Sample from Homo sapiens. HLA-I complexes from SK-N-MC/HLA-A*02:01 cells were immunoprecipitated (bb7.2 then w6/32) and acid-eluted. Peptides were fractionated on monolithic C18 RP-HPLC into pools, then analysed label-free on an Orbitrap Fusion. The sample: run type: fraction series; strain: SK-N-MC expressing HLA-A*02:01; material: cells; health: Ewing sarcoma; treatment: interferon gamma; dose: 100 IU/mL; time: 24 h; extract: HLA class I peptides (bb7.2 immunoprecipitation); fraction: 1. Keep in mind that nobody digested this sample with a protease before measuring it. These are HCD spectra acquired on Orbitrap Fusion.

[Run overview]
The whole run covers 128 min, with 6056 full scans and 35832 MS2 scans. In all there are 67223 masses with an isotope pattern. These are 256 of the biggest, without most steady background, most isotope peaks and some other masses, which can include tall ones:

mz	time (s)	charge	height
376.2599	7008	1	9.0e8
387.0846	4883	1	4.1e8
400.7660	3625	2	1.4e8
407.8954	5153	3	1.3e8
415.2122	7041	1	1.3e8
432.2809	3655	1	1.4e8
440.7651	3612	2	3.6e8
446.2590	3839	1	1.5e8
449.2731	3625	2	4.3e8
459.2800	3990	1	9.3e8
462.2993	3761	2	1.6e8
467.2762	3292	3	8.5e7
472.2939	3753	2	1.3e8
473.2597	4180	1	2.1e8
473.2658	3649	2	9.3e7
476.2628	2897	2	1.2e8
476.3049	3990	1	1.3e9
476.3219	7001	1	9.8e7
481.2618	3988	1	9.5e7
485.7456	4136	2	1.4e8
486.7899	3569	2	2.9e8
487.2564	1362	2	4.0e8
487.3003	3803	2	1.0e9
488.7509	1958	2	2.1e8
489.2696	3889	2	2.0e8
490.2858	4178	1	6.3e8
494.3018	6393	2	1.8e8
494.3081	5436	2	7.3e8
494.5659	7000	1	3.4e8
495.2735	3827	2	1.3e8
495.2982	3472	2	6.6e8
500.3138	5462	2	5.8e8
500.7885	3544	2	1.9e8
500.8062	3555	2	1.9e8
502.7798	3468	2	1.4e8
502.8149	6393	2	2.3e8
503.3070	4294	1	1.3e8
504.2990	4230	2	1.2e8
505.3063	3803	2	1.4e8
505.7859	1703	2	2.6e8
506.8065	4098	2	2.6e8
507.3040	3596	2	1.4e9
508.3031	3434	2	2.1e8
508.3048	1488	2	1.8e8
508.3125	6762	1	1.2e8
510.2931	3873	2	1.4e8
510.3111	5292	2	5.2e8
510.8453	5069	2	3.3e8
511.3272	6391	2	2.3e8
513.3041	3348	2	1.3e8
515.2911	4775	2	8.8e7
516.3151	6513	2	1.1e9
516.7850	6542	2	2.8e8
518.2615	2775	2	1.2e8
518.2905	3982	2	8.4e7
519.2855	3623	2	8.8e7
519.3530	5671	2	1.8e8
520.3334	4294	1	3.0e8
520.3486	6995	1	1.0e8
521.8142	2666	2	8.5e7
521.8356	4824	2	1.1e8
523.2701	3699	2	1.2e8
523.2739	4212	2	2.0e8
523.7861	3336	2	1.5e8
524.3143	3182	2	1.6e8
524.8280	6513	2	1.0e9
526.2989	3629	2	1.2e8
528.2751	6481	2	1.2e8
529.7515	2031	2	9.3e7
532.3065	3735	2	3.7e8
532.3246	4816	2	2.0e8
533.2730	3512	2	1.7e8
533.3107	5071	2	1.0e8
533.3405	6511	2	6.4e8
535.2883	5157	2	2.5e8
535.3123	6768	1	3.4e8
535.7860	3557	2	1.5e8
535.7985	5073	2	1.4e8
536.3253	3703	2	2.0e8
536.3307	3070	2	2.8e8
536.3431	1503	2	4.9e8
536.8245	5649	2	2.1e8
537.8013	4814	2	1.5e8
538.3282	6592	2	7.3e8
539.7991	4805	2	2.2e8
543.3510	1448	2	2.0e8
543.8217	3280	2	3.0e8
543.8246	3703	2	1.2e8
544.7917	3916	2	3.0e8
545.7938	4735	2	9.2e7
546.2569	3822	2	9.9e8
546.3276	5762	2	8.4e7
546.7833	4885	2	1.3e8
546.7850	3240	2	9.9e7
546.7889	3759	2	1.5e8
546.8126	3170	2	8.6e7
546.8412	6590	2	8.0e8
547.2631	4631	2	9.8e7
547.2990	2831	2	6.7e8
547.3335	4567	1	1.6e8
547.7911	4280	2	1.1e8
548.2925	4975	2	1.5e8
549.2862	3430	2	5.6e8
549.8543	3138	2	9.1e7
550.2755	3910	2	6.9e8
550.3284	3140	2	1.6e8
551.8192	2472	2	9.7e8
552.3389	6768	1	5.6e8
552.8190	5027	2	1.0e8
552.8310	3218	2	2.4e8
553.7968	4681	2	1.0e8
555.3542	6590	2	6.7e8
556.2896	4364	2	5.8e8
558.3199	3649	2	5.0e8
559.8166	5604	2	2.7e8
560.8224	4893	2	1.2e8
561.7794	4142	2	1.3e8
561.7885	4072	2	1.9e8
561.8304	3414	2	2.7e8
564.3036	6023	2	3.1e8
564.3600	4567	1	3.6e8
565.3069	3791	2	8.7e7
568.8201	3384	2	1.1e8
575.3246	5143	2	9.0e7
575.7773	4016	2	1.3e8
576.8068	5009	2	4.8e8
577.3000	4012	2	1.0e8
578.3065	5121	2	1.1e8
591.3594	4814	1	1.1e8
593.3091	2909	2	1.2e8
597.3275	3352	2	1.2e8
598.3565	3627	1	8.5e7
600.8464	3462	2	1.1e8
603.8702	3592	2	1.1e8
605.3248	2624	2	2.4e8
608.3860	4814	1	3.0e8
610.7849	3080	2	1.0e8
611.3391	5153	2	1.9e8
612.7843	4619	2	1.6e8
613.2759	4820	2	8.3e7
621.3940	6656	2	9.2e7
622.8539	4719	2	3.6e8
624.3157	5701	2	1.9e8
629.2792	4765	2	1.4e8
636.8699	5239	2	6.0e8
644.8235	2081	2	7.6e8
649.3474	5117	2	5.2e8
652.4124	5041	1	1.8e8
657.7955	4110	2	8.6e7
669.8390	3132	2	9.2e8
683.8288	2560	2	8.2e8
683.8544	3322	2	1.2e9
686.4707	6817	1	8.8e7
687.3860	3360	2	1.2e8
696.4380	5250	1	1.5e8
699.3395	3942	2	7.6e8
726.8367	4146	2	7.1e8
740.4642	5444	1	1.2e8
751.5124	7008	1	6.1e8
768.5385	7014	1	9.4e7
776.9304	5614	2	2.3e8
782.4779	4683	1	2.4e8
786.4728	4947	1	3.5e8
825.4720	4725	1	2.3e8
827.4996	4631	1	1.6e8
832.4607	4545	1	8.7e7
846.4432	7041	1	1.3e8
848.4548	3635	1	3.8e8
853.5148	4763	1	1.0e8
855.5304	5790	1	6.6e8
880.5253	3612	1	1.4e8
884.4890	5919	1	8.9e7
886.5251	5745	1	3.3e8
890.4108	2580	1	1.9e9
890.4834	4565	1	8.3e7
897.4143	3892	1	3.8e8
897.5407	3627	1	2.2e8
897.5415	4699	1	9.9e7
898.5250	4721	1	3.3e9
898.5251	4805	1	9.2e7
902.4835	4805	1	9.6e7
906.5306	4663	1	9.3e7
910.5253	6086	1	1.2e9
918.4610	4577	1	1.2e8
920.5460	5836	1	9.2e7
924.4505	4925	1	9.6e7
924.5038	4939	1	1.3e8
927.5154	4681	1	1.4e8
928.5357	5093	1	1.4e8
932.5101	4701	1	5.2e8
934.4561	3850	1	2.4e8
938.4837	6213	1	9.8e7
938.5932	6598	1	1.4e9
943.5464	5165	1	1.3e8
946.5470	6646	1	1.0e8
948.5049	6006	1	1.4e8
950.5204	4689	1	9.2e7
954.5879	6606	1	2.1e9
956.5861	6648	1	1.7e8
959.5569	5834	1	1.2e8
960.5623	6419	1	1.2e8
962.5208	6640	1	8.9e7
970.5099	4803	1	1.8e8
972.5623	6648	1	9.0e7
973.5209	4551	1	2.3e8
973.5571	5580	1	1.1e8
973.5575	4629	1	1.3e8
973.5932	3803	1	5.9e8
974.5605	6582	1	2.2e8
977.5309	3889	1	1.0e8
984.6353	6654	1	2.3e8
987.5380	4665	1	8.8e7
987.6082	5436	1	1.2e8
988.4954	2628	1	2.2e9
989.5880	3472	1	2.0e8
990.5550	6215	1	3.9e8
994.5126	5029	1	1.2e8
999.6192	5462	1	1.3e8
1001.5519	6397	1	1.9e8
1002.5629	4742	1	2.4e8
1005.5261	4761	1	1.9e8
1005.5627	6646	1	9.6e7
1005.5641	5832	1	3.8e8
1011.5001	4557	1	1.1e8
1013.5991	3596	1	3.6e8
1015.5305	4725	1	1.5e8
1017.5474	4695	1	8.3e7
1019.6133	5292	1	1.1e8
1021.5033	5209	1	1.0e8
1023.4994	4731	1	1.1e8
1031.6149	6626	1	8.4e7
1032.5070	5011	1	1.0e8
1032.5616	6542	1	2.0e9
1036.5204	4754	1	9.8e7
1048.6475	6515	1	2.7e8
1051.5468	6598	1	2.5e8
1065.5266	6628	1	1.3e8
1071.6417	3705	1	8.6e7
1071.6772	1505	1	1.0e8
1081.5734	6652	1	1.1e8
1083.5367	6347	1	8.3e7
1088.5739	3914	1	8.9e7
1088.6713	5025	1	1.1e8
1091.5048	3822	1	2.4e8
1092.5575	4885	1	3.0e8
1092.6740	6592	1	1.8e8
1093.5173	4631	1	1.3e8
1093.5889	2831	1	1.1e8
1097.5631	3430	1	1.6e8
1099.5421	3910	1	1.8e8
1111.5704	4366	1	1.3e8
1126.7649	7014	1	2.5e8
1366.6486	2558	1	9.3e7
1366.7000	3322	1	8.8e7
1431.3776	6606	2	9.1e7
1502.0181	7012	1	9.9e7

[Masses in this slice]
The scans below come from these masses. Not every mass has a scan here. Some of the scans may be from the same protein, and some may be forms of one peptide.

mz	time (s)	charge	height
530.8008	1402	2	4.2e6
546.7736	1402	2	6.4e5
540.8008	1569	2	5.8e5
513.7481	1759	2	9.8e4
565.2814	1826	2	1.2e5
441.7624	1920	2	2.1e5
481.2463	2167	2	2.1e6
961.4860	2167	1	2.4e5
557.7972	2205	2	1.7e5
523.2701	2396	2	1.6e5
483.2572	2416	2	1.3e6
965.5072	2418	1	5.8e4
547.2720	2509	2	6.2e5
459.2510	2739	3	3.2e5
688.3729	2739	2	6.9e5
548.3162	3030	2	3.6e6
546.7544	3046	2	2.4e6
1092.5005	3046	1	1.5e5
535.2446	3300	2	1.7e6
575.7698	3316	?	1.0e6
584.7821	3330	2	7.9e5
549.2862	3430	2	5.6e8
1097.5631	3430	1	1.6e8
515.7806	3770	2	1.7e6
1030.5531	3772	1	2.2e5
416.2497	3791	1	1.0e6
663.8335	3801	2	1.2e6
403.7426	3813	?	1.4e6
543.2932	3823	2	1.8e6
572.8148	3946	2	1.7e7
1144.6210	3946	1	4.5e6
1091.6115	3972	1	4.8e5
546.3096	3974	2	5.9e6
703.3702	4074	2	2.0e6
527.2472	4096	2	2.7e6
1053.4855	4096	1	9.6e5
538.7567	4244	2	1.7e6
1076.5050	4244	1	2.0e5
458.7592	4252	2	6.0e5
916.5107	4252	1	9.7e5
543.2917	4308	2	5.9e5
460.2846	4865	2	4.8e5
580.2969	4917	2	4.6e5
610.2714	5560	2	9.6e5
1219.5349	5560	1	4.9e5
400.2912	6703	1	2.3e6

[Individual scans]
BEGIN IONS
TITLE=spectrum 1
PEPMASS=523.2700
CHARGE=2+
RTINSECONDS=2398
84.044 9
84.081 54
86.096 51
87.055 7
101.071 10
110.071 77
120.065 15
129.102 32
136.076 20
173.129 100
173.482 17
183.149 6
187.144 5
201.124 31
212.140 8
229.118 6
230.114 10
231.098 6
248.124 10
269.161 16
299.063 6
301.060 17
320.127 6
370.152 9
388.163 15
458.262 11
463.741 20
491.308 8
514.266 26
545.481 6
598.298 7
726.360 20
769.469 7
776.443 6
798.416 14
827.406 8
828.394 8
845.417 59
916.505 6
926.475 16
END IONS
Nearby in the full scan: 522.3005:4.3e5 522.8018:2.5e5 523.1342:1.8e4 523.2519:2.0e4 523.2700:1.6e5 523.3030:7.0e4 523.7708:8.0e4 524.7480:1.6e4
First choice: none found

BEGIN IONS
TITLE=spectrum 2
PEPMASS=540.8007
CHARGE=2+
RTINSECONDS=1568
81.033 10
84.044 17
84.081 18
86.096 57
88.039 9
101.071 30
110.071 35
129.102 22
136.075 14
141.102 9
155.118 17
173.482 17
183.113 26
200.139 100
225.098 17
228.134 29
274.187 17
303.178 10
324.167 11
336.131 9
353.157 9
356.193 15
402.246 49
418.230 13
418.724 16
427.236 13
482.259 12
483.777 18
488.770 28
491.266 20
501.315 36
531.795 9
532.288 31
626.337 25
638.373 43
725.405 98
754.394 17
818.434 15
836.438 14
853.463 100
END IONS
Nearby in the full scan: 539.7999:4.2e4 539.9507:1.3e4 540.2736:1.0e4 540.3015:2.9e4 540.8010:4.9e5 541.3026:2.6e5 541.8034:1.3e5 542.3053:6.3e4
First choice: NLQSHVQRV, probability 99%
From: Zinc finger protein 236 (ZNF236, Q9UL36)
Explained peaks: 84.044 Q-NH3 immonium; 86.096 L/I immonium; 101.071 Q immonium; 110.071 H immonium; 200.139 a2; 225.098 int SH; 228.134 b2; 274.187 y2; 324.167 int SHV; 353.157 int QSH; 356.193 b3; 402.246 y3; 418.230 y7-H2O++; 418.724 y7-NH3++; 427.236 y7++; 482.259 b8++; 483.777 y8++; 501.315 y4; 531.795 precursor-H2O++; 532.288 precursor-NH3++; 638.373 y5; 725.405 y6; 836.438 y7-NH3; 853.463 y7

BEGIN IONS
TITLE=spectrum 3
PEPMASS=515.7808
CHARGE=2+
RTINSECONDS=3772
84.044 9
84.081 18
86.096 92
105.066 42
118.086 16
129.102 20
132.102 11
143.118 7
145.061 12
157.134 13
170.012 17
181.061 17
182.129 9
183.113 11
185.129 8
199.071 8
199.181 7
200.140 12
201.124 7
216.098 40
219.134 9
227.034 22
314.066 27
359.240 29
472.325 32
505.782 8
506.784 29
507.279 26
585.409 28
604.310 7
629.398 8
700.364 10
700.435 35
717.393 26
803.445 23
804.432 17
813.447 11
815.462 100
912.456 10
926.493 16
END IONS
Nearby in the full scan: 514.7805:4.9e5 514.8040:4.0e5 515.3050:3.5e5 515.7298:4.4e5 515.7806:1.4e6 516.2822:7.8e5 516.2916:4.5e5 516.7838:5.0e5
First choice: SQDDLIRAI, probability 99%
From: Vacuolar-sorting protein SNF8 (SNF8, Q96H20)
Explained peaks: 84.044 Q-NH3 immonium; 86.096 L/I immonium; 132.102 y1; 185.129 y2-H2O; 199.071 b2-NH3; 216.098 b2; 359.240 y3; 472.325 y4; 585.409 y5; 700.435 y6; 815.462 y7; 926.493 y8-NH3

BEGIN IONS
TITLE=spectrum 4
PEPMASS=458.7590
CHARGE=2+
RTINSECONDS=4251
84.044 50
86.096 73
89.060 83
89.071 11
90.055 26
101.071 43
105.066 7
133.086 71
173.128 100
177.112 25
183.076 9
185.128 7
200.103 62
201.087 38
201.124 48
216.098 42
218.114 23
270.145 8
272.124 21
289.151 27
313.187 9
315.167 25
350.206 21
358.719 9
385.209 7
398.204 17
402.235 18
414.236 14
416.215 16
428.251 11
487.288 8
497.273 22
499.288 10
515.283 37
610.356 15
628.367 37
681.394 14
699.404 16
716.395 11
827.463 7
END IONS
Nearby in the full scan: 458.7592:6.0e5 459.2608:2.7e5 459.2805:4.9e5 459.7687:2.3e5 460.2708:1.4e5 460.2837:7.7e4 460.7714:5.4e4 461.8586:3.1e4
First choice: SLSQVLAQA, probability 99%
From: Zinc finger protein 236 (ZNF236, Q9UL36)
Explained peaks: 84.044 Q-NH3 immonium; 86.096 L/I immonium; 90.055 y1; 101.071 Q immonium; 173.128 a2; 185.128 int LA; 200.103 y2-H2O; 201.087 y2-NH3; 201.124 b2; 216.098 int SQ; 218.114 y2; 270.145 b3-H2O; 272.124 y3-NH3; 289.151 y3; 313.187 int LAQ; 315.167 int SQV; 385.209 y4-NH3; 398.204 b4-H2O; 402.235 y4; 416.215 b4; 428.251 int LSQV; 487.288 a5; 497.273 b5-H2O; 515.283 b5; 610.356 b6-H2O; 628.367 b6; 681.394 b7-H2O; 699.404 b7; 716.395 y7; 827.463 b8

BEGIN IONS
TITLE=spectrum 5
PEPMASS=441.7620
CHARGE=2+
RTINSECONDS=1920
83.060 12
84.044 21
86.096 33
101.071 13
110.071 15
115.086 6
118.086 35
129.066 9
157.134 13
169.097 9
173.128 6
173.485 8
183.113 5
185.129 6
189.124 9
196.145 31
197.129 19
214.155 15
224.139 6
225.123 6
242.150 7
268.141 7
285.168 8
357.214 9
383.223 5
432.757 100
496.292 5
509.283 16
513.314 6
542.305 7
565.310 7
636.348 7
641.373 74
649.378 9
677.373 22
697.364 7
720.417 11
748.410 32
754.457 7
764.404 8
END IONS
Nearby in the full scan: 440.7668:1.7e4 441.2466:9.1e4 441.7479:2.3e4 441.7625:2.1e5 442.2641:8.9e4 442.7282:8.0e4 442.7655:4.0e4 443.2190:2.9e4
First choice: QLGARPAAV, probability 99%
From: Non-homologous end joining factor IFFO1 (IFFO1, Q0D2I5)
Explained peaks: 84.044 Q-NH3 immonium; 86.096 L/I immonium; 101.071 a1; 118.086 y1; 129.066 int GA; 169.097 int PA; 189.124 y2; 214.155 a2; 224.139 b2-H2O; 225.123 b2-NH3; 242.150 b2; 285.168 int GAR; 357.214 y4; 383.223 b8++; 432.757 precursor-H2O++; 496.292 y5-NH3; 509.283 b5-NH3; 513.314 y5; 641.373 y7; 677.373 b7-NH3; 748.410 b8-NH3; 754.457 y8

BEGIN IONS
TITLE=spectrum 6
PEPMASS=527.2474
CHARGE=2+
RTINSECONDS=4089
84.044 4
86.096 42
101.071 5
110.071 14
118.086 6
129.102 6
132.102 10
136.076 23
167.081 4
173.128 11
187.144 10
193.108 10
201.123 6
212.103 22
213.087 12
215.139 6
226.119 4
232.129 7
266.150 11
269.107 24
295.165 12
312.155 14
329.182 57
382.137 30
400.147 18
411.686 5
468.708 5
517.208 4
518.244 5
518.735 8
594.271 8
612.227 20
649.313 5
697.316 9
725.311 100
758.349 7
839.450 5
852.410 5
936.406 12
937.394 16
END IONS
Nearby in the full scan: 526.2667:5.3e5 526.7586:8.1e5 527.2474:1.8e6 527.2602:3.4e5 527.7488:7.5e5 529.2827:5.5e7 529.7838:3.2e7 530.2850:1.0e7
First choice: HMMPDLPNV, probability 99%
From: Elongator complex protein 3 (ELP3, Q9H9T3)
Explained peaks: 86.096 L/I immonium; 110.071 H immonium; 118.086 y1; 212.103 int PN; 213.087 int PD; 232.129 y2; 269.107 b2; 312.155 y3-NH3; 329.182 y3; 382.137 b3-H2O; 400.147 b3; 411.686 b7++; 468.708 b8++; 518.244 precursor-H2O++; 518.735 precursor-NH3++; 612.227 b5; 697.316 a6; 725.311 b6; 936.406 b8

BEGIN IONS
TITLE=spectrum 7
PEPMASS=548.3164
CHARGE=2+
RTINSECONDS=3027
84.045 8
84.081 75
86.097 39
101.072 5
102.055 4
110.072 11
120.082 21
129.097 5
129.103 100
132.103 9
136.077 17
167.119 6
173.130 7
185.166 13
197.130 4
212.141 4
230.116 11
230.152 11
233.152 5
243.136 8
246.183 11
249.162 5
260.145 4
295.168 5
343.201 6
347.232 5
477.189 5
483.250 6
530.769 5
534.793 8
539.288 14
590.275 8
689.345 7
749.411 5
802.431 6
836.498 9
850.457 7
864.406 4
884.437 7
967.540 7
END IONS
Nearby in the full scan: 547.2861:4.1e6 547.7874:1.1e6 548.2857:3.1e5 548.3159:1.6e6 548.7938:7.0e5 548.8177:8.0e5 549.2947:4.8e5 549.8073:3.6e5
First choice: KMTQLFTKV, probability 99%
From: Hypoxia-inducible factor 1-alpha (HIF1A, Q16665)
Explained peaks: 84.045 Q-NH3 immonium; 84.081 K-NH3 immonium; 86.097 L/I immonium; 101.072 Q immonium; 120.082 F immonium; 246.183 y2; 260.145 b2; 343.201 int TQL; 347.232 y3; 749.411 b6; 836.498 y7; 850.457 b7; 967.540 y8

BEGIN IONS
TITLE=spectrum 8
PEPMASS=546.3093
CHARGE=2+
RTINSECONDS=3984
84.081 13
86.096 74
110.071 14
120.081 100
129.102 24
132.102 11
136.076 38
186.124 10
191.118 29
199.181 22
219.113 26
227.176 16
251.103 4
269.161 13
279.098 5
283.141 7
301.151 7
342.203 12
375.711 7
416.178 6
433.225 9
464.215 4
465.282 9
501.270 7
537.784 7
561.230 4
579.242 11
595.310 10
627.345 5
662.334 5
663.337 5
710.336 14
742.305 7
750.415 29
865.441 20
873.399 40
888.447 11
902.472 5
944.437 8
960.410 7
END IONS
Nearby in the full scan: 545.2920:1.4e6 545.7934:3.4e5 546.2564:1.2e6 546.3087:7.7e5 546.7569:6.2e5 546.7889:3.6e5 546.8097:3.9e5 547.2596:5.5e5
First choice: LLDPSTPVHI, probability 99%
From: DDB1- and CUL4-associated factor 16 (DCAF16, Q9NXF7)
Explained peaks: 86.096 L/I immonium; 110.071 H immonium; 132.102 y1; 199.181 a2; 227.176 b2; 269.161 y2; 342.203 b3; 375.711 y7++; 433.225 y8++; 465.282 y4; 750.415 y7; 865.441 y8
Likely co-fragmented peptide: FAYDGKDYL, charge 2, m/z 546.26; its peaks: 219.113 b2; 595.310 y5; 710.336 y6; 873.399 y7; 944.437 y8; 960.410 b8

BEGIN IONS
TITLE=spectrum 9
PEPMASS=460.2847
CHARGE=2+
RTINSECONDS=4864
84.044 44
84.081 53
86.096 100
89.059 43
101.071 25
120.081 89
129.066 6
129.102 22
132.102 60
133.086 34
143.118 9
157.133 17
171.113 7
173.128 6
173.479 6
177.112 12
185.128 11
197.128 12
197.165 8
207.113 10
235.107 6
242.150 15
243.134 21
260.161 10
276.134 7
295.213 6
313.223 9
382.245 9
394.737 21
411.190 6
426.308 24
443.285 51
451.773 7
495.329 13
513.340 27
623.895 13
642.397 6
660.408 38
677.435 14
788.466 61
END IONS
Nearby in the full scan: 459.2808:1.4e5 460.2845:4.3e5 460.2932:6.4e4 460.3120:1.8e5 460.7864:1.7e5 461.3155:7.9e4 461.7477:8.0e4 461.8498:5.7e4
First choice: KLALSFQL, probability 99%
From: Leucine-zipper-like transcriptional regulator 1 (LZTR1, Q8N653)
Explained peaks: 84.044 Q-NH3 immonium; 84.081 K-NH3 immonium; 86.096 L/I immonium; 101.071 Q immonium; 120.081 F immonium; 132.102 y1; 157.133 int LA-CO; 185.128 int LA; 207.113 int SF-CO; 235.107 int SF; 242.150 y2-H2O; 243.134 y2-NH3; 260.161 y2; 276.134 int FQ; 295.213 b3-H2O; 313.223 b3; 394.737 b7++; 426.308 b4; 451.773 precursor-NH3++; 495.329 b5-H2O; 513.340 b5; 642.397 b6-H2O; 660.408 b6; 788.466 b7

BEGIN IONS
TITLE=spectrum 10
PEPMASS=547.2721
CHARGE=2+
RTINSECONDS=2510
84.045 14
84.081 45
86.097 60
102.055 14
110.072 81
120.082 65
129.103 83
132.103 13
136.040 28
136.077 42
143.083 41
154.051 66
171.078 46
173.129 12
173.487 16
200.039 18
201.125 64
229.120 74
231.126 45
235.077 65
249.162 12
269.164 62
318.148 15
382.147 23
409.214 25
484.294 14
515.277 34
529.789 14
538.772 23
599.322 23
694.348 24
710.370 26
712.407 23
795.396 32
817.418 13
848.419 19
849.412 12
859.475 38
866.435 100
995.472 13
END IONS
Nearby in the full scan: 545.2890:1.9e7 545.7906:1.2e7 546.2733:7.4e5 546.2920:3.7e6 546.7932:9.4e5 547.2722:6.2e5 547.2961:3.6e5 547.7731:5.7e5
First choice: SM(ox)FLDSKHL, probability 99%
From: Arf-GAP with coiled-coil, ANK repeat and PH domain-containing protein 2 (ACAP2, Q15057)
Explained peaks: 84.081 K-NH3 immonium; 86.097 L/I immonium; 110.072 H immonium; 120.082 F immonium; 132.103 y1; 171.078 b2-CH4SO; 235.077 b2; 269.164 y2; 318.148 b3-CH4SO; 382.147 b3; 484.294 y4; 515.277 precursor-CH4SO++; 599.322 y5; 712.407 y6; 859.475 y7

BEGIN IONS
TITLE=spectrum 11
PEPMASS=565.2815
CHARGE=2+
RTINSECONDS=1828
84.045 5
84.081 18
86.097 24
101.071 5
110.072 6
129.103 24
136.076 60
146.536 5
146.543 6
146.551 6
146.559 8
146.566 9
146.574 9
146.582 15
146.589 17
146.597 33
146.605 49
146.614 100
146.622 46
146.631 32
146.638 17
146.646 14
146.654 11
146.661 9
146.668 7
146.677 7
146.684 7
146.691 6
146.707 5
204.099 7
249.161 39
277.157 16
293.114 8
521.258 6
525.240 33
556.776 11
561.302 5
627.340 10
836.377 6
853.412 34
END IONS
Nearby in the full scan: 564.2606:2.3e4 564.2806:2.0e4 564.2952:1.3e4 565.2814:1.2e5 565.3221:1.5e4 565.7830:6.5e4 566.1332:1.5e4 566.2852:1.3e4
First choice: YIYEQTKNA, probability 90%
From: Structural maintenance of chromosomes protein 4 (SMC4, Q9NTJ3)
Explained peaks: 84.045 E-H2O immonium; 84.081 K-NH3 immonium; 86.097 L/I immonium; 101.071 Q immonium; 136.076 Y immonium; 204.099 y2; 249.161 a2; 277.157 b2; 556.776 precursor-NH3++; 561.302 y5; 836.377 y7-NH3; 853.412 y7

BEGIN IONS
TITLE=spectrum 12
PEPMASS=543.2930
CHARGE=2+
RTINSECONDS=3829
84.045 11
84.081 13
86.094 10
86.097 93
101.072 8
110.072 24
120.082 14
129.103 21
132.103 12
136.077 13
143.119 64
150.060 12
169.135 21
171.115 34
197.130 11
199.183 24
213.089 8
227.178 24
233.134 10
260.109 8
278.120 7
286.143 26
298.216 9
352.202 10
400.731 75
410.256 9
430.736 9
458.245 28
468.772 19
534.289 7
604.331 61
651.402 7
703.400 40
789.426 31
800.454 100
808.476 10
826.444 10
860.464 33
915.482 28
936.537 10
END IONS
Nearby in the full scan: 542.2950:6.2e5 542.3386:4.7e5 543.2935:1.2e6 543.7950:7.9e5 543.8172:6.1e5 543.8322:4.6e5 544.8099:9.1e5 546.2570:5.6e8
First choice: GLDPVGRIQM, probability 99%
From: Guanine nucleotide-binding protein G(I)/G(S)/G(T) subunit beta-2 (GNB2, P62879)
Explained peaks: 84.045 Q-NH3 immonium; 86.097 L/I immonium; 101.072 Q immonium; 143.119 a2; 150.060 y1; 169.135 int PV-CO; 171.115 b2; 197.130 int PV; 213.089 int DP; 260.109 y2-H2O; 278.120 y2; 286.143 b3; 352.202 y6++; 400.731 y7++; 410.256 int PVGR; 458.245 y8++; 468.772 b9++; 534.289 precursor-H2O++; 604.331 y5; 651.402 int PVGRIQ; 703.400 y6; 800.454 y7; 808.476 b8; 915.482 y8; 936.537 b9

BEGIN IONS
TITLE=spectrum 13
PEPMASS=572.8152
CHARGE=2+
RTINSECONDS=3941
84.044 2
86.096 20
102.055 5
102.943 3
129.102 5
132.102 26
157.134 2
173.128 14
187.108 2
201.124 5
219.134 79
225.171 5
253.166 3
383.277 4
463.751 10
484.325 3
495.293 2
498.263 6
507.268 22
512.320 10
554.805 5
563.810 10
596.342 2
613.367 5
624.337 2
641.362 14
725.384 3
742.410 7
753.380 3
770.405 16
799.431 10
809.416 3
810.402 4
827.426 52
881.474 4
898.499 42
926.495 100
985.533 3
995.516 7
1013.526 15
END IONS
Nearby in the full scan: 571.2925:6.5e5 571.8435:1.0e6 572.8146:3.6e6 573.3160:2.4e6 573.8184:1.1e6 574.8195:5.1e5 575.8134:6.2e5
First choice: RLLEEEGVSL, probability 99%
From: Cytosolic iron-sulfur assembly component 3 (CIAO3, Q9H6Q4)
Explained peaks: 84.044 E-H2O immonium; 86.096 L/I immonium; 102.055 E immonium; 132.102 y1; 187.108 int VS; 201.124 y2-H2O; 219.134 y2; 253.166 b2-NH3; 383.277 b3; 463.751 b8++; 484.325 a4; 495.293 b4-NH3; 498.263 b9-H2O++; 507.268 b9++; 512.320 b4; 563.810 precursor-H2O++; 613.367 a5; 624.337 b5-NH3; 641.362 b5; 742.410 a6; 753.380 b6-NH3; 770.405 b6; 799.431 a7; 809.416 b7-H2O; 810.402 b7-NH3; 827.426 b7; 898.499 a8; 926.495 b8; 985.533 a9; 995.516 b9-H2O; 1013.526 b9

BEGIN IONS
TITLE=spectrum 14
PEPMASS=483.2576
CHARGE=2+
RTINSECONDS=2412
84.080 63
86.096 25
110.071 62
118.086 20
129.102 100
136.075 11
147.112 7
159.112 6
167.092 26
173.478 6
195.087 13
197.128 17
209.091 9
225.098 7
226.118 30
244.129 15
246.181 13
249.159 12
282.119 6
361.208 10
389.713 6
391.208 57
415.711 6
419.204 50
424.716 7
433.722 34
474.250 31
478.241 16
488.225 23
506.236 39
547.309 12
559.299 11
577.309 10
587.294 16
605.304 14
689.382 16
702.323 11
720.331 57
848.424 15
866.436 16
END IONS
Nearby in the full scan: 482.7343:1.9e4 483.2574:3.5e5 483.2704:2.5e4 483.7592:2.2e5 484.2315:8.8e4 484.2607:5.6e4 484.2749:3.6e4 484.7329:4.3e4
First choice: (pyro)-QLGHSVDKV, probability 99%
From: Elongator complex protein 3 (ELP3, Q9H9T3)
Explained peaks: 84.080 K-NH3 immonium; 86.096 L/I immonium; 110.071 H immonium; 118.086 y1; 167.092 int GH-CO; 195.087 int GH; 197.128 a2; 225.098 int HS; 244.129 int DK; 246.181 y2; 282.119 int GHS; 361.208 y3; 391.208 a4; 415.711 b8-H2O++; 419.204 b4; 424.716 b8++; 474.250 precursor-H2O++; 478.241 a5; 488.225 b5-H2O; 506.236 b5; 547.309 y5; 577.309 a6; 587.294 b6-H2O; 605.304 b6; 702.323 b7-H2O; 720.331 b7; 848.424 b8

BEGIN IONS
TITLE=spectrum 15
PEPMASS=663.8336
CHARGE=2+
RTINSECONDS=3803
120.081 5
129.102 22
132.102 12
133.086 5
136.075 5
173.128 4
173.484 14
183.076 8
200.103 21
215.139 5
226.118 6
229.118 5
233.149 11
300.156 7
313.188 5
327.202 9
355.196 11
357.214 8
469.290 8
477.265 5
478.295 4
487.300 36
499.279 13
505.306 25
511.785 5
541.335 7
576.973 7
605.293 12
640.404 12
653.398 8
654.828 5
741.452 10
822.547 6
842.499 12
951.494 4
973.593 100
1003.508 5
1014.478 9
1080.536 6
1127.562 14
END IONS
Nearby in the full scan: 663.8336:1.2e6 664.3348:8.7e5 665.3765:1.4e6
First choice: AQIEAKFYEEV, probability 99%
From: Nucleosome assembly protein 1-like 1 (NAP1L1, P55209)
Explained peaks: 120.081 F immonium; 136.075 Y immonium; 183.076 b2-NH3; 200.103 b2; 229.118 y2-H2O; 313.188 b3; 605.293 b10++; 654.828 precursor-H2O++; 951.494 b8; 1014.478 y8; 1080.536 b9; 1127.562 y9

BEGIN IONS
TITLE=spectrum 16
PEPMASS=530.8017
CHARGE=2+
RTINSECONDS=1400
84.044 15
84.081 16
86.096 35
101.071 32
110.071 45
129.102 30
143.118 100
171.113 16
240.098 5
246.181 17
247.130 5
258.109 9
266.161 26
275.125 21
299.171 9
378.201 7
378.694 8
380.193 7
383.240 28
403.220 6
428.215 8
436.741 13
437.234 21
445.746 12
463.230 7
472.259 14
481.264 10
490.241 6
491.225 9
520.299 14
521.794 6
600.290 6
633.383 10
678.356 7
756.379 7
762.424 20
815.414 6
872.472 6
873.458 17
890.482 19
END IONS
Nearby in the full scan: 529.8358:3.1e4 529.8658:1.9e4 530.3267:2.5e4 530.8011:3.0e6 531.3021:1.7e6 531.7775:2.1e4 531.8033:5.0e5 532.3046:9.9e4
First choice: GIQEIHHKV, probability 99%
From: Elongator complex protein 3 (ELP3, Q9H9T3)
Explained peaks: 84.044 E-H2O immonium; 84.081 K-NH3 immonium; 86.096 L/I immonium; 101.071 Q immonium; 110.071 H immonium; 143.118 a2; 171.113 b2; 240.098 int QE-H2O; 246.181 y2; 247.130 int HH-CO; 258.109 int QE; 266.161 int HK; 275.125 int HH; 299.171 b3; 380.193 int EIH; 383.240 y3; 403.220 int HHK; 428.215 b4; 436.741 y7-H2O++; 437.234 y7-NH3++; 445.746 y7++; 472.259 b8++; 520.299 y4; 521.794 precursor-H2O++; 633.383 y5; 678.356 b6; 762.424 y6; 815.414 b7; 872.472 y7-H2O; 873.458 y7-NH3; 890.482 y7

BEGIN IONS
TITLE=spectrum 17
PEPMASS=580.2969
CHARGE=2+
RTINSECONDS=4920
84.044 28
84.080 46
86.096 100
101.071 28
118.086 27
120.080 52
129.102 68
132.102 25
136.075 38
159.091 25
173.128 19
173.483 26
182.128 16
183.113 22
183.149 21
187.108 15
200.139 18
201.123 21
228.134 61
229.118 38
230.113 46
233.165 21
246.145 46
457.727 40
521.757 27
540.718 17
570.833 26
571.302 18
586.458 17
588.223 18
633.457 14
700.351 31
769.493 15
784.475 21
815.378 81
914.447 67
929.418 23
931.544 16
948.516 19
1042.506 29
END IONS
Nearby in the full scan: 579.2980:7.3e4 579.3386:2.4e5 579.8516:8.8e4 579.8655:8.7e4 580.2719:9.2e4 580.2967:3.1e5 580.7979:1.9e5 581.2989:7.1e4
First choice: TQLDLEDVQV, probability 99%
From: Structural maintenance of chromosomes protein 4 (SMC4, Q9NTJ3)
Explained peaks: 84.044 E-H2O immonium; 86.096 L/I immonium; 101.071 Q immonium; 118.086 y1; 228.134 y2-H2O; 229.118 y2-NH3; 230.113 b2; 246.145 y2; 700.351 b6; 815.378 b7; 914.447 b8; 1042.506 b9

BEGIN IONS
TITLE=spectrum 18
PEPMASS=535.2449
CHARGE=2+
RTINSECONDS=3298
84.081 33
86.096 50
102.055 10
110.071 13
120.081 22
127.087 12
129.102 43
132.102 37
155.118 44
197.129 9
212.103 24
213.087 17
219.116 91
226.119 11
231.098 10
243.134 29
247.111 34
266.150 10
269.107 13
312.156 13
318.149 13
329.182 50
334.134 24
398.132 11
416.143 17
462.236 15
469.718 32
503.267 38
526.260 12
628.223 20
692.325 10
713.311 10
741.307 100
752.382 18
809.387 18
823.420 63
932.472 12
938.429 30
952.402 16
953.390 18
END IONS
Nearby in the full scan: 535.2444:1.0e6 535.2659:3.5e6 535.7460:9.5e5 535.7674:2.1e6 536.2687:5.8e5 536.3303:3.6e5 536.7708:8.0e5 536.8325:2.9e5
Against scan 6, this peptide measures about 16.00 Da heavier. The peaks in common include that scan's b2 and y3. Shifted by that mass: scan 6's b3 to 416.143, b5 to 628.223, b6 to 741.307, b8 to 952.402.
First choice: HMM(ox)PDLPNV, probability 95%
From: Elongator complex protein 3 (ELP3, Q9H9T3)
Explained peaks: 86.096 L/I immonium; 110.071 H immonium; 269.107 b2; 312.156 y3-NH3; 329.182 y3; 398.132 b3-H2O; 416.143 b3; 628.223 b5; 713.311 a6; 741.307 b6; 952.402 b8

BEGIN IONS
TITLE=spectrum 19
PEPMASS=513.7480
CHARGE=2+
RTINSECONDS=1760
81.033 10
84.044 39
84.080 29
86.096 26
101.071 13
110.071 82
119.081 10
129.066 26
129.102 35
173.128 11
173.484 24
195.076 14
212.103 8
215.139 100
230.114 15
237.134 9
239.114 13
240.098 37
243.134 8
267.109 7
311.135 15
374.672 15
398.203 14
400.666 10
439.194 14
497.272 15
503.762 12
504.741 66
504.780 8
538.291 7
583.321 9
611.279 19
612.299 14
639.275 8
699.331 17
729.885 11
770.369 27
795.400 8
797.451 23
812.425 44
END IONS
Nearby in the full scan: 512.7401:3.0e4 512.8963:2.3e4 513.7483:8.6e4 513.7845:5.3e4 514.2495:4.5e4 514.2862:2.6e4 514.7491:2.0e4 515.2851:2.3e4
First choice: QQASDVHEL, probability 99%
From: GRIP and coiled-coil domain-containing protein 2 (GCC2, Q8IWJ2)
Explained peaks: 84.044 E-H2O immonium; 86.096 L/I immonium; 101.071 a1; 110.071 H immonium; 237.134 int VH; 239.114 b2-H2O; 240.098 b2-NH3; 243.134 y2-H2O; 267.109 int HE; 311.135 b3-NH3; 374.672 b7-H2O++; 398.203 y3; 439.194 b8-H2O++; 497.272 y4; 504.741 precursor-H2O++; 611.279 b6-H2O; 612.299 y5; 699.331 y6; 770.369 y7

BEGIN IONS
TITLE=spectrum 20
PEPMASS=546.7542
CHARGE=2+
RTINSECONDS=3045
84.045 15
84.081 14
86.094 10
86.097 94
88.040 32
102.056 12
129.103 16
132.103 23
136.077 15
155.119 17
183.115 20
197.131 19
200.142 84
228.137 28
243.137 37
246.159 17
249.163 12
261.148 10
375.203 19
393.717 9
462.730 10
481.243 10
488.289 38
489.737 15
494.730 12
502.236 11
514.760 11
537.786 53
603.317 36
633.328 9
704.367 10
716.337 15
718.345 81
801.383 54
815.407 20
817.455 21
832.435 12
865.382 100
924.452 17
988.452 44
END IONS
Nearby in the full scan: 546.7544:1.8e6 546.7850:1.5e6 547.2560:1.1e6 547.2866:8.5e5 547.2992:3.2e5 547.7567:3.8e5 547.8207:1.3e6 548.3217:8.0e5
First choice: NLM(ox)DDIERA, probability 99%
From: T-complex protein 1 subunit theta (CCT8, P50990)
Explained peaks: 84.045 E-H2O immonium; 86.097 L/I immonium; 88.040 D immonium; 102.056 E immonium; 200.142 a2; 228.137 b2; 243.137 int IE; 246.159 y2; 375.203 y3; 488.289 y4; 489.737 y8++; 502.236 b8++; 514.760 precursor-CH4SO++; 603.317 y5; 718.345 y6; 801.383 y7-CH4SO; 865.382 y7

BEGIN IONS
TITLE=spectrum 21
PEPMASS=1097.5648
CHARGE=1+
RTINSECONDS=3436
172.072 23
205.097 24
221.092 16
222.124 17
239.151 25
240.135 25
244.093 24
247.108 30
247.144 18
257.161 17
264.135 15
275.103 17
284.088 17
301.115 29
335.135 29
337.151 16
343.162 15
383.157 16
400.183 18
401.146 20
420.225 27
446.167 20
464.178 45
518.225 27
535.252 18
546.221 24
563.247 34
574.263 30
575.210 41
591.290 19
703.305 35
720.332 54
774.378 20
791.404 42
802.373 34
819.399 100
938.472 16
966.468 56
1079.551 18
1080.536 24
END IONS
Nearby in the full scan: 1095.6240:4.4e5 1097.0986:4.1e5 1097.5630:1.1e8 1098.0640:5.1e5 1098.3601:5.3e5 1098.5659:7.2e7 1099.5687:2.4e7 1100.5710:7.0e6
First choice: KQYGNEVFL, probability 99%
From: T-complex protein 1 subunit theta (CCT8, P50990)
Explained peaks: 257.161 b2; 301.115 int GNE; 335.135 int YGN; 343.162 int NEV; 400.183 int GNEV; 420.225 b3; 464.178 int YGNE; 574.263 b5-NH3; 591.290 b5; 703.305 b6-NH3; 720.332 b6; 791.404 a7; 802.373 b7-NH3; 819.399 b7; 938.472 a8; 966.468 b8; 1079.551 precursor-H2O; 1080.536 precursor-NH3

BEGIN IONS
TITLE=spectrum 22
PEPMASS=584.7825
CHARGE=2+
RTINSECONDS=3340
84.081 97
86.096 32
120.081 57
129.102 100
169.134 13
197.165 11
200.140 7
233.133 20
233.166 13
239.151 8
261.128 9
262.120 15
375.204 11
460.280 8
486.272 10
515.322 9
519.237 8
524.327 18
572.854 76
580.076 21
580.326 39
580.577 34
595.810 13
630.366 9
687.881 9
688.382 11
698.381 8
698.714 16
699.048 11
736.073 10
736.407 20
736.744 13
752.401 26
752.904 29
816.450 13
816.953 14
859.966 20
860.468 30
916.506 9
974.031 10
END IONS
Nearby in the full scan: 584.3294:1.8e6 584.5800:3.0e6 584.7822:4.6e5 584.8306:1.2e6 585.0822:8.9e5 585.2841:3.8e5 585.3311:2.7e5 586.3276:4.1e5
First choice: M(ox)LQEDEKFL, probability 90%
From: Serine/threonine-protein phosphatase 4 regulatory subunit 3B (PPP4R3B, Q5MIZ7) (or a close relative)
Explained peaks: 84.081 K-NH3 immonium; 86.096 L/I immonium; 120.081 F immonium; 233.133 a2; 261.128 b2; 519.237 b8++

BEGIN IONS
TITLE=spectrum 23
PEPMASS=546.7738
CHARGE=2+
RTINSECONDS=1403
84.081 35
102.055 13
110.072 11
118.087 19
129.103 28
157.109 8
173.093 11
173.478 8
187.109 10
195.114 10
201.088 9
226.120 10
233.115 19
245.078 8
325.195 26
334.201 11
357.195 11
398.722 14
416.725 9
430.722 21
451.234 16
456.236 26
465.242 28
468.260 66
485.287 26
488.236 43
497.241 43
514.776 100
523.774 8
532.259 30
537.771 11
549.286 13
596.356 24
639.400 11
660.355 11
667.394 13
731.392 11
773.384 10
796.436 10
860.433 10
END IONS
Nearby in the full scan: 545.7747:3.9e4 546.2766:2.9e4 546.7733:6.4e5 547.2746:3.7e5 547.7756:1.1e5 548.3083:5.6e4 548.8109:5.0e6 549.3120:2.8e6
First choice: RM(ox)IDKAEDV, probability 99%
From: Patatin-like phospholipase domain-containing protein 6 (PNPLA6, Q8IY17)
Explained peaks: 84.081 K-NH3 immonium; 102.055 E immonium; 118.087 y1; 233.115 y2; 357.195 b6-H2O++; 430.722 b7++; 468.260 b4-CH4SO; 488.236 b8++; 514.776 precursor-CH4SO++; 532.259 b4; 537.771 precursor-H2O++; 596.356 b5-CH4SO; 660.355 b5; 667.394 b6-CH4SO; 731.392 b6; 796.436 b7-CH4SO; 860.433 b7

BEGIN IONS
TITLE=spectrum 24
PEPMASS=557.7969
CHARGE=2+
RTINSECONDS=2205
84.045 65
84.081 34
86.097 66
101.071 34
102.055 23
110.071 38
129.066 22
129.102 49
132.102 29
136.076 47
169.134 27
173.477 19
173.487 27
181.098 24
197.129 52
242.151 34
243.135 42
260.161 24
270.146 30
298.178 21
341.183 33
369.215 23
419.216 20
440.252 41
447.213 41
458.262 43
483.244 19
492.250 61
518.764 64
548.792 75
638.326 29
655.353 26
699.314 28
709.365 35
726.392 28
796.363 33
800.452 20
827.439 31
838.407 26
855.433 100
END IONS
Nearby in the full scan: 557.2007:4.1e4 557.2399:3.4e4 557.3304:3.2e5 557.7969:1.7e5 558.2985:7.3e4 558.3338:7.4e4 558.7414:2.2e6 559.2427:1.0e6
First choice: QLRQEAEQL, probability 99%
From: Guanine nucleotide-binding protein G(I)/G(S)/G(T) subunit beta-2 (GNB2, P62879) (or a close relative)
Explained peaks: 84.045 E-H2O immonium; 86.097 L/I immonium; 101.071 a1; 102.055 E immonium; 132.102 y1; 242.151 b2; 243.135 y2-NH3; 260.161 y2; 419.216 b7-H2O++; 483.244 b8-H2O++; 492.250 b8++; 548.792 precursor-H2O++; 638.326 b5-NH3; 655.353 b5; 709.365 b6-NH3; 726.392 b6; 827.439 a7; 838.407 b7-NH3; 855.433 b7

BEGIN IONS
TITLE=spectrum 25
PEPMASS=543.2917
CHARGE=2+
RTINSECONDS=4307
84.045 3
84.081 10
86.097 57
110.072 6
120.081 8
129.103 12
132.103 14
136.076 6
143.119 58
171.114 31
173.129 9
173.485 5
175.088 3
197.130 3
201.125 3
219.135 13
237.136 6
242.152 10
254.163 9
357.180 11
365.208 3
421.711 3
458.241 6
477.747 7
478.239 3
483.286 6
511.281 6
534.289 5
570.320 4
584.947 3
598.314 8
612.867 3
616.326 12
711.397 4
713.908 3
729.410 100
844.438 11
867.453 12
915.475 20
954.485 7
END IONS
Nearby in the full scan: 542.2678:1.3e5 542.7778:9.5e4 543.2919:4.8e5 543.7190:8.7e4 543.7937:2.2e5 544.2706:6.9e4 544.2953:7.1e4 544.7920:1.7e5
First choice: GLADPRWASI, probability 99%
From: Arf-GAP with coiled-coil, ANK repeat and PH domain-containing protein 2 (ACAP2, Q15057)
Explained peaks: 86.097 L/I immonium; 132.103 y1; 143.119 a2; 171.114 b2; 201.125 y2-H2O; 219.135 y2; 242.152 b3; 254.163 int PR; 357.180 b4; 365.208 y6++; 458.241 y8++; 477.747 b9++; 511.281 int PRWA; 534.289 precursor-H2O++; 598.314 int PRWAS; 711.397 y6-H2O; 729.410 y6; 844.438 y7; 867.453 b8; 915.475 y8; 954.485 b9

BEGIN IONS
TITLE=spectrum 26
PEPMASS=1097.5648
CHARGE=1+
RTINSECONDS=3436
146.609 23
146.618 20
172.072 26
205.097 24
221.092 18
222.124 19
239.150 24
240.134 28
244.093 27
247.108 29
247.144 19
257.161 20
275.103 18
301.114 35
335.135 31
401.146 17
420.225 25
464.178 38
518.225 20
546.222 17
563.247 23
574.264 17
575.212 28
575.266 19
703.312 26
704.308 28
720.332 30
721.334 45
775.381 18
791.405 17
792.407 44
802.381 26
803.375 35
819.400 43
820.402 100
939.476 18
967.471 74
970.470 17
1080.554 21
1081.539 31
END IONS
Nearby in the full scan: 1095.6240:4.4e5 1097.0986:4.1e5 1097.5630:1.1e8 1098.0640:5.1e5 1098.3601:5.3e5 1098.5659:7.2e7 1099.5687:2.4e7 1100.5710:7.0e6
The same precursor as scan 21 and at about the same time. The peaks in common include scan 21's b2, b3, b6 and b7.
First choice: KQYGNEVFL, probability 98%
From: T-complex protein 1 subunit theta (CCT8, P50990)
Explained peaks: 257.161 b2; 420.225 b3; 574.264 b5-NH3; 703.312 b6-NH3; 720.332 b6; 791.405 a7; 802.381 b7-NH3; 819.400 b7; 1080.554 precursor-NH3

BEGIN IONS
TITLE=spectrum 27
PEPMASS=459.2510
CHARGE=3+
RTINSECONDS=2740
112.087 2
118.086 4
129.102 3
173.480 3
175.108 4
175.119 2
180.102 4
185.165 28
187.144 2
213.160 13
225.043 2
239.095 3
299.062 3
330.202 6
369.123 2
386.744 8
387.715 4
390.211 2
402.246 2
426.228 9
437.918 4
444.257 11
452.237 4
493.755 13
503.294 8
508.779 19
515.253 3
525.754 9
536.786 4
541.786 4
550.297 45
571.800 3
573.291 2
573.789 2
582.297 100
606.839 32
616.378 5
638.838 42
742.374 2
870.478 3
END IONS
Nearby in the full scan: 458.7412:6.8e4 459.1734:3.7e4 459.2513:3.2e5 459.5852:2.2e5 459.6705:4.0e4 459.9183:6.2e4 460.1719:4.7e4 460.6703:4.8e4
First choice: VLM(ox)EDRLTNRL, probability 99%
From: Guanine nucleotide-binding protein subunit alpha-13 (GNA13, Q14344)
Explained peaks: 112.087 R-NH3 immonium; 185.165 a2; 213.160 b2; 386.744 y6++; 402.246 y3; 426.228 y10+++; 437.918 precursor-CH4SO+++; 444.257 y7++; 503.294 y4; 508.779 y8++; 550.297 y9-CH4SO++; 573.291 y9-H2O++; 573.789 y9-NH3++; 582.297 y9++; 606.839 y10-CH4SO++; 616.378 y5; 638.838 y10++; 870.478 y7-NH3

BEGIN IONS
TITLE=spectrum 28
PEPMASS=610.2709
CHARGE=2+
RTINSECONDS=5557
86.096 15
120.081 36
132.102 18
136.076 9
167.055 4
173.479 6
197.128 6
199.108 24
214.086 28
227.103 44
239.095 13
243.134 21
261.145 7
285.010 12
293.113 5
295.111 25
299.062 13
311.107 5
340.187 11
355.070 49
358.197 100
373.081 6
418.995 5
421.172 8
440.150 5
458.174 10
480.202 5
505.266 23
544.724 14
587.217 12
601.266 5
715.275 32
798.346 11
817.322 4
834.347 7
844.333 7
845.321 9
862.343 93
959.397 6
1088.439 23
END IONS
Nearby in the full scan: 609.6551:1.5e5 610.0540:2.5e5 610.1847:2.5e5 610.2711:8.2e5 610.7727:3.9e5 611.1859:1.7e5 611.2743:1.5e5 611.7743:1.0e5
First choice: FM(ox)YEQFPEL, probability 99%
From: Clathrin interactor 1 (CLINT1, Q14677)
Explained peaks: 86.096 L/I immonium; 120.081 F immonium; 132.102 y1; 136.076 Y immonium; 199.108 int PE-CO; 227.103 int PE; 243.134 y2-H2O; 261.145 y2; 293.113 int YE; 295.111 b2; 311.107 int M(ox)Y; 340.187 y3-H2O; 358.197 y3; 421.172 int YEQ; 440.150 int M(ox)YE; 458.174 b3; 505.266 y4; 587.217 b4; 601.266 precursor-H2O++; 715.275 b5; 798.346 b6-CH4SO; 834.347 a6; 844.333 b6-H2O; 845.321 b6-NH3; 862.343 b6; 959.397 b7; 1088.439 b8

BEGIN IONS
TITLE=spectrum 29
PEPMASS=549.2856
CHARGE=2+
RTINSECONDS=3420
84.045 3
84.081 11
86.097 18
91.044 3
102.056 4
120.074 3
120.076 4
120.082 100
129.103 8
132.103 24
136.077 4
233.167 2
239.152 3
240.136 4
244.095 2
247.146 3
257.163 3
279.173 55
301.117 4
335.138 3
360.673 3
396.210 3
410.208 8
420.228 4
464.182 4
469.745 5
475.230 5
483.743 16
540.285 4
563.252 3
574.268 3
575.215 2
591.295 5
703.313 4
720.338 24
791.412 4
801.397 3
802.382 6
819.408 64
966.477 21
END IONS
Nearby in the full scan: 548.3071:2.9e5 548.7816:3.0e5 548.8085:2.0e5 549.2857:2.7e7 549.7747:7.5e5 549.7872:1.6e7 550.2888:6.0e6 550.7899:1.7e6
The same neutral mass as scan 21, at another charge and at about the same time. The peaks in common include scan 21's b2, b3, b5, b6, b7 and b8.
First choice: KQYGNEVFL, probability 99%
From: T-complex protein 1 subunit theta (CCT8, P50990)
Explained peaks: 84.045 E-H2O immonium; 84.081 K-NH3 immonium; 86.097 L/I immonium; 102.056 E immonium; 120.082 F immonium; 132.103 y1; 136.077 Y immonium; 239.152 b2-H2O; 240.136 b2-NH3; 244.095 int NE; 247.146 int VF; 257.163 b2; 279.173 y2; 301.117 int GNE; 335.138 int YGN; 360.673 b6++; 410.208 b7++; 420.228 b3; 464.182 int YGNE; 475.230 b8-NH3++; 483.743 b8++; 540.285 precursor-H2O++; 574.268 b5-NH3; 591.295 b5; 703.313 b6-NH3; 720.338 b6; 791.412 a7; 801.397 b7-H2O; 802.382 b7-NH3; 819.408 b7; 966.477 b8

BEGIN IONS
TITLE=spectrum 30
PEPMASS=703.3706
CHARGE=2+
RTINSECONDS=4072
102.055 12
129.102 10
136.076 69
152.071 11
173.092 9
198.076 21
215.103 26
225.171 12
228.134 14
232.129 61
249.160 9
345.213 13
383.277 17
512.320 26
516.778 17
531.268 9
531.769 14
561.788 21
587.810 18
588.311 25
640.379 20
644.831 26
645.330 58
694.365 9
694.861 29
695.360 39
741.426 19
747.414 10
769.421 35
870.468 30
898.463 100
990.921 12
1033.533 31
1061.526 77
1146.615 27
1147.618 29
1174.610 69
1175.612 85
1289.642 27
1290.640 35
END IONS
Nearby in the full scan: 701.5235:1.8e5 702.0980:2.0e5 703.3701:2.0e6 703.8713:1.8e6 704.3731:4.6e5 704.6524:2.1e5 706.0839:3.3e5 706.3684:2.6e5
First choice: RLIEQEEYLNV, probability 99%
From: Structural maintenance of chromosomes protein 4 (SMC4, Q9NTJ3)
Explained peaks: 102.055 E immonium; 136.076 Y immonium; 215.103 y2-NH3; 228.134 int LN; 232.129 y2; 345.213 y3; 383.277 b3; 512.320 b4; 531.268 b8++; 587.810 b9++; 588.311 b9++ iso1; 640.379 b5; 644.831 b10++; 694.365 precursor-H2O++; 694.861 precursor-NH3++; 695.360 precursor-NH3++ iso1; 741.426 a6; 769.421 b6; 870.468 a7; 898.463 b7; 1033.533 a8; 1061.526 b8; 1146.615 a9; 1147.618 a9 iso1; 1174.610 b9; 1175.612 b9 iso1

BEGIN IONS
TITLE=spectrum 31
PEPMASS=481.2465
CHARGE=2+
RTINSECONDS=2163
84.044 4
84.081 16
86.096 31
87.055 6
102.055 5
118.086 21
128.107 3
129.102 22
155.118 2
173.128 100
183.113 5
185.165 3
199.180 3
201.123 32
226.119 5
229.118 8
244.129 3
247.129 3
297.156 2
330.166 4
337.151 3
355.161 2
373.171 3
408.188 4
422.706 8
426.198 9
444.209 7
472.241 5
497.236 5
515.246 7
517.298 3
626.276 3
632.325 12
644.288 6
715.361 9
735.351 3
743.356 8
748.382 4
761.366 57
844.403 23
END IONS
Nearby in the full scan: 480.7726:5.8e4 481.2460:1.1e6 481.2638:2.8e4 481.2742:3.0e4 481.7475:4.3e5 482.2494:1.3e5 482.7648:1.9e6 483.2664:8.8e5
First choice: SLEDKAAEV, probability 99%
From: Structural maintenance of chromosomes protein 4 (SMC4, Q9NTJ3)
Explained peaks: 84.044 E-H2O immonium; 84.081 K-NH3 immonium; 86.096 L/I immonium; 102.055 E immonium; 118.086 y1; 173.128 a2; 183.113 b2-H2O; 201.123 b2; 229.118 y2-H2O; 244.129 int DK; 247.129 y2; 330.166 b3; 355.161 int EDK-H2O; 373.171 int EDK; 422.706 b8++; 444.209 int EDKA; 472.241 precursor-H2O++; 517.298 y5; 632.325 y6; 715.361 b7; 743.356 y7-H2O; 761.366 y7; 844.403 b8

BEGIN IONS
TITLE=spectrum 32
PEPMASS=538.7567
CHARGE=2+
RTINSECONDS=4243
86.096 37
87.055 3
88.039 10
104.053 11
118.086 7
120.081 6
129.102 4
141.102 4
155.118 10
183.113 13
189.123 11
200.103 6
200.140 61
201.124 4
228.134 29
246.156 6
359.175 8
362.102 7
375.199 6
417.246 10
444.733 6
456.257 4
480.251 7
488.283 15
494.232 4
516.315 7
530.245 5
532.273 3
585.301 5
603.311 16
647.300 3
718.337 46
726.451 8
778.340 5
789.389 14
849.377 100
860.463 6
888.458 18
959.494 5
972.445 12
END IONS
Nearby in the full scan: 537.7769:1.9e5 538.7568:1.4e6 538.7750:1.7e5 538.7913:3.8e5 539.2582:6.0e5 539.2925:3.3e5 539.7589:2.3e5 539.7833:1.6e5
Compared with scan 20, the neutral mass is about 15.99 Da lighter. Shared peaks include scan 20's b2, y2, y3, y4, y5 and y6. Moved by the same mass, divided by the ion's charge: scan 20's b8++ to 494.232, y7 to 849.377.
First choice: NLMDDIERA, probability 99%
From: T-complex protein 1 subunit theta (CCT8, P50990)
Explained peaks: 86.096 L/I immonium; 87.055 a1; 88.039 D immonium; 104.053 M immonium; 200.140 a2; 228.134 b2; 246.156 y2; 359.175 b3; 362.102 int MDD; 375.199 y3; 488.283 y4; 494.232 b8++; 530.245 precursor-NH3++; 585.301 y5-H2O; 603.311 y5; 718.337 y6; 849.377 y7

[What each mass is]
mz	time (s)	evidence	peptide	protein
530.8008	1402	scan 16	GIQEIHHKV	ELP3
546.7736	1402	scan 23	RM(ox)IDKAEDV	PNPLA6
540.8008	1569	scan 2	NLQSHVQRV	ZNF236
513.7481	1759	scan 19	QQASDVHEL	GCC2
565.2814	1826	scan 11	YIYEQTKNA	SMC4
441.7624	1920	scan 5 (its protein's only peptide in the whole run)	QLGARPAAV	IFFO1 (rests on one peptide)
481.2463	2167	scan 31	SLEDKAAEV	SMC4
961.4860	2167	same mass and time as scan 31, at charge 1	SLEDKAAEV	SMC4
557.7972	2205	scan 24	QLRQEAEQL	GNB2 (or a close relative)
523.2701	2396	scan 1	unknown	-
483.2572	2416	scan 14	(pyro)-QLGHSVDKV	ELP3
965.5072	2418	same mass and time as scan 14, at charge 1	(pyro)-QLGHSVDKV	ELP3
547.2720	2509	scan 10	SM(ox)FLDSKHL	ACAP2
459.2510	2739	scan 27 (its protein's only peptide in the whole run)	VLM(ox)EDRLTNRL	GNA13 (rests on one peptide)
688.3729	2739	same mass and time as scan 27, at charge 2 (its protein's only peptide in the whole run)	VLM(ox)EDRLTNRL	GNA13 (rests on one peptide)
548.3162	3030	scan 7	KMTQLFTKV	HIF1A
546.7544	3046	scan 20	NLM(ox)DDIERA	CCT8
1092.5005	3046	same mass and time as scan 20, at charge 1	NLM(ox)DDIERA	CCT8
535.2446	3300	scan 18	HMM(ox)PDLPNV	ELP3
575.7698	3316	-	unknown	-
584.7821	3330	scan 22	M(ox)LQEDEKFL	PPP4R3B (or a close relative)
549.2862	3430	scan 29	KQYGNEVFL	CCT8
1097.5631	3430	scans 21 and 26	KQYGNEVFL	CCT8
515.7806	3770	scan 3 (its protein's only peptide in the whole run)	SQDDLIRAI	SNF8 (rests on one peptide)
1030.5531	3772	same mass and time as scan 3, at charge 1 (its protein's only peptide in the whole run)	SQDDLIRAI	SNF8 (rests on one peptide)
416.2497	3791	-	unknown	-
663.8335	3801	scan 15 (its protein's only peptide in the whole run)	AQIEAKFYEEV	NAP1L1 (rests on one peptide)
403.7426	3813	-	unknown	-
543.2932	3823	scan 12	GLDPVGRIQM	GNB2
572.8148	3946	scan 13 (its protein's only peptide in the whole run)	RLLEEEGVSL	CIAO3 (rests on one peptide)
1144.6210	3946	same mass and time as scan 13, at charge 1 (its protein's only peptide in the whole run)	RLLEEEGVSL	CIAO3 (rests on one peptide)
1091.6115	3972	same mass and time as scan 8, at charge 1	LLDPSTPVHI	DCAF16
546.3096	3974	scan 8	LLDPSTPVHI	DCAF16
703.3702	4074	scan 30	RLIEQEEYLNV	SMC4
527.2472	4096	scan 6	HMMPDLPNV	ELP3
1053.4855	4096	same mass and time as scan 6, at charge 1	HMMPDLPNV	ELP3
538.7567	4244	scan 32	NLMDDIERA	CCT8
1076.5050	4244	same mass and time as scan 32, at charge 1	NLMDDIERA	CCT8
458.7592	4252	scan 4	SLSQVLAQA	ZNF236
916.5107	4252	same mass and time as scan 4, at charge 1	SLSQVLAQA	ZNF236
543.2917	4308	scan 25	GLADPRWASI	ACAP2
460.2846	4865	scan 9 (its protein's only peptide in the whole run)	KLALSFQL	LZTR1 (rests on one peptide)
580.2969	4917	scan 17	TQLDLEDVQV	SMC4
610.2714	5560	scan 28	FM(ox)YEQFPEL	CLINT1
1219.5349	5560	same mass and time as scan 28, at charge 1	FM(ox)YEQFPEL	CLINT1
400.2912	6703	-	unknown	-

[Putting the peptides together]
- Scans 2 and 4: 2 peptides of Zinc finger protein 236 (ZNF236, Q9UL36). These scans cover residues 267-275 and 1501-1509 of its 1845 residues.
- Scans 6, 14, 16 and 18: 3 peptides of Elongator complex protein 3 (ELP3, Q9H9T3). These scans cover residues 157-165, 284-292 and 407-415 of its 547 residues.
- Scans 10 and 25: 2 peptides of Arf-GAP with coiled-coil, ANK repeat and PH domain-containing protein 2 (ACAP2, Q15057). These scans cover residues 418-427 and 596-604 of its 778 residues.
- Scans 11, 17, 30 and 31: 4 peptides of Structural maintenance of chromosomes protein 4 (SMC4, Q9NTJ3). These scans cover residues 391-400, 827-837, 964-972 and 1236-1244 of its 1288 residues.
- Scans 12 and 24: 2 peptides of Guanine nucleotide-binding protein G(I)/G(S)/G(T) subunit beta-2 (GNB2, P62879). These scans cover residues 6-14 and 36-45 of its 340 residues. 1 of the peptides could also come from a close relative.
- Scans 20, 21, 26, 29 and 32: 2 peptides of T-complex protein 1 subunit theta (CCT8, P50990). These scans cover residues 171-179 and 383-391 of its 548 residues.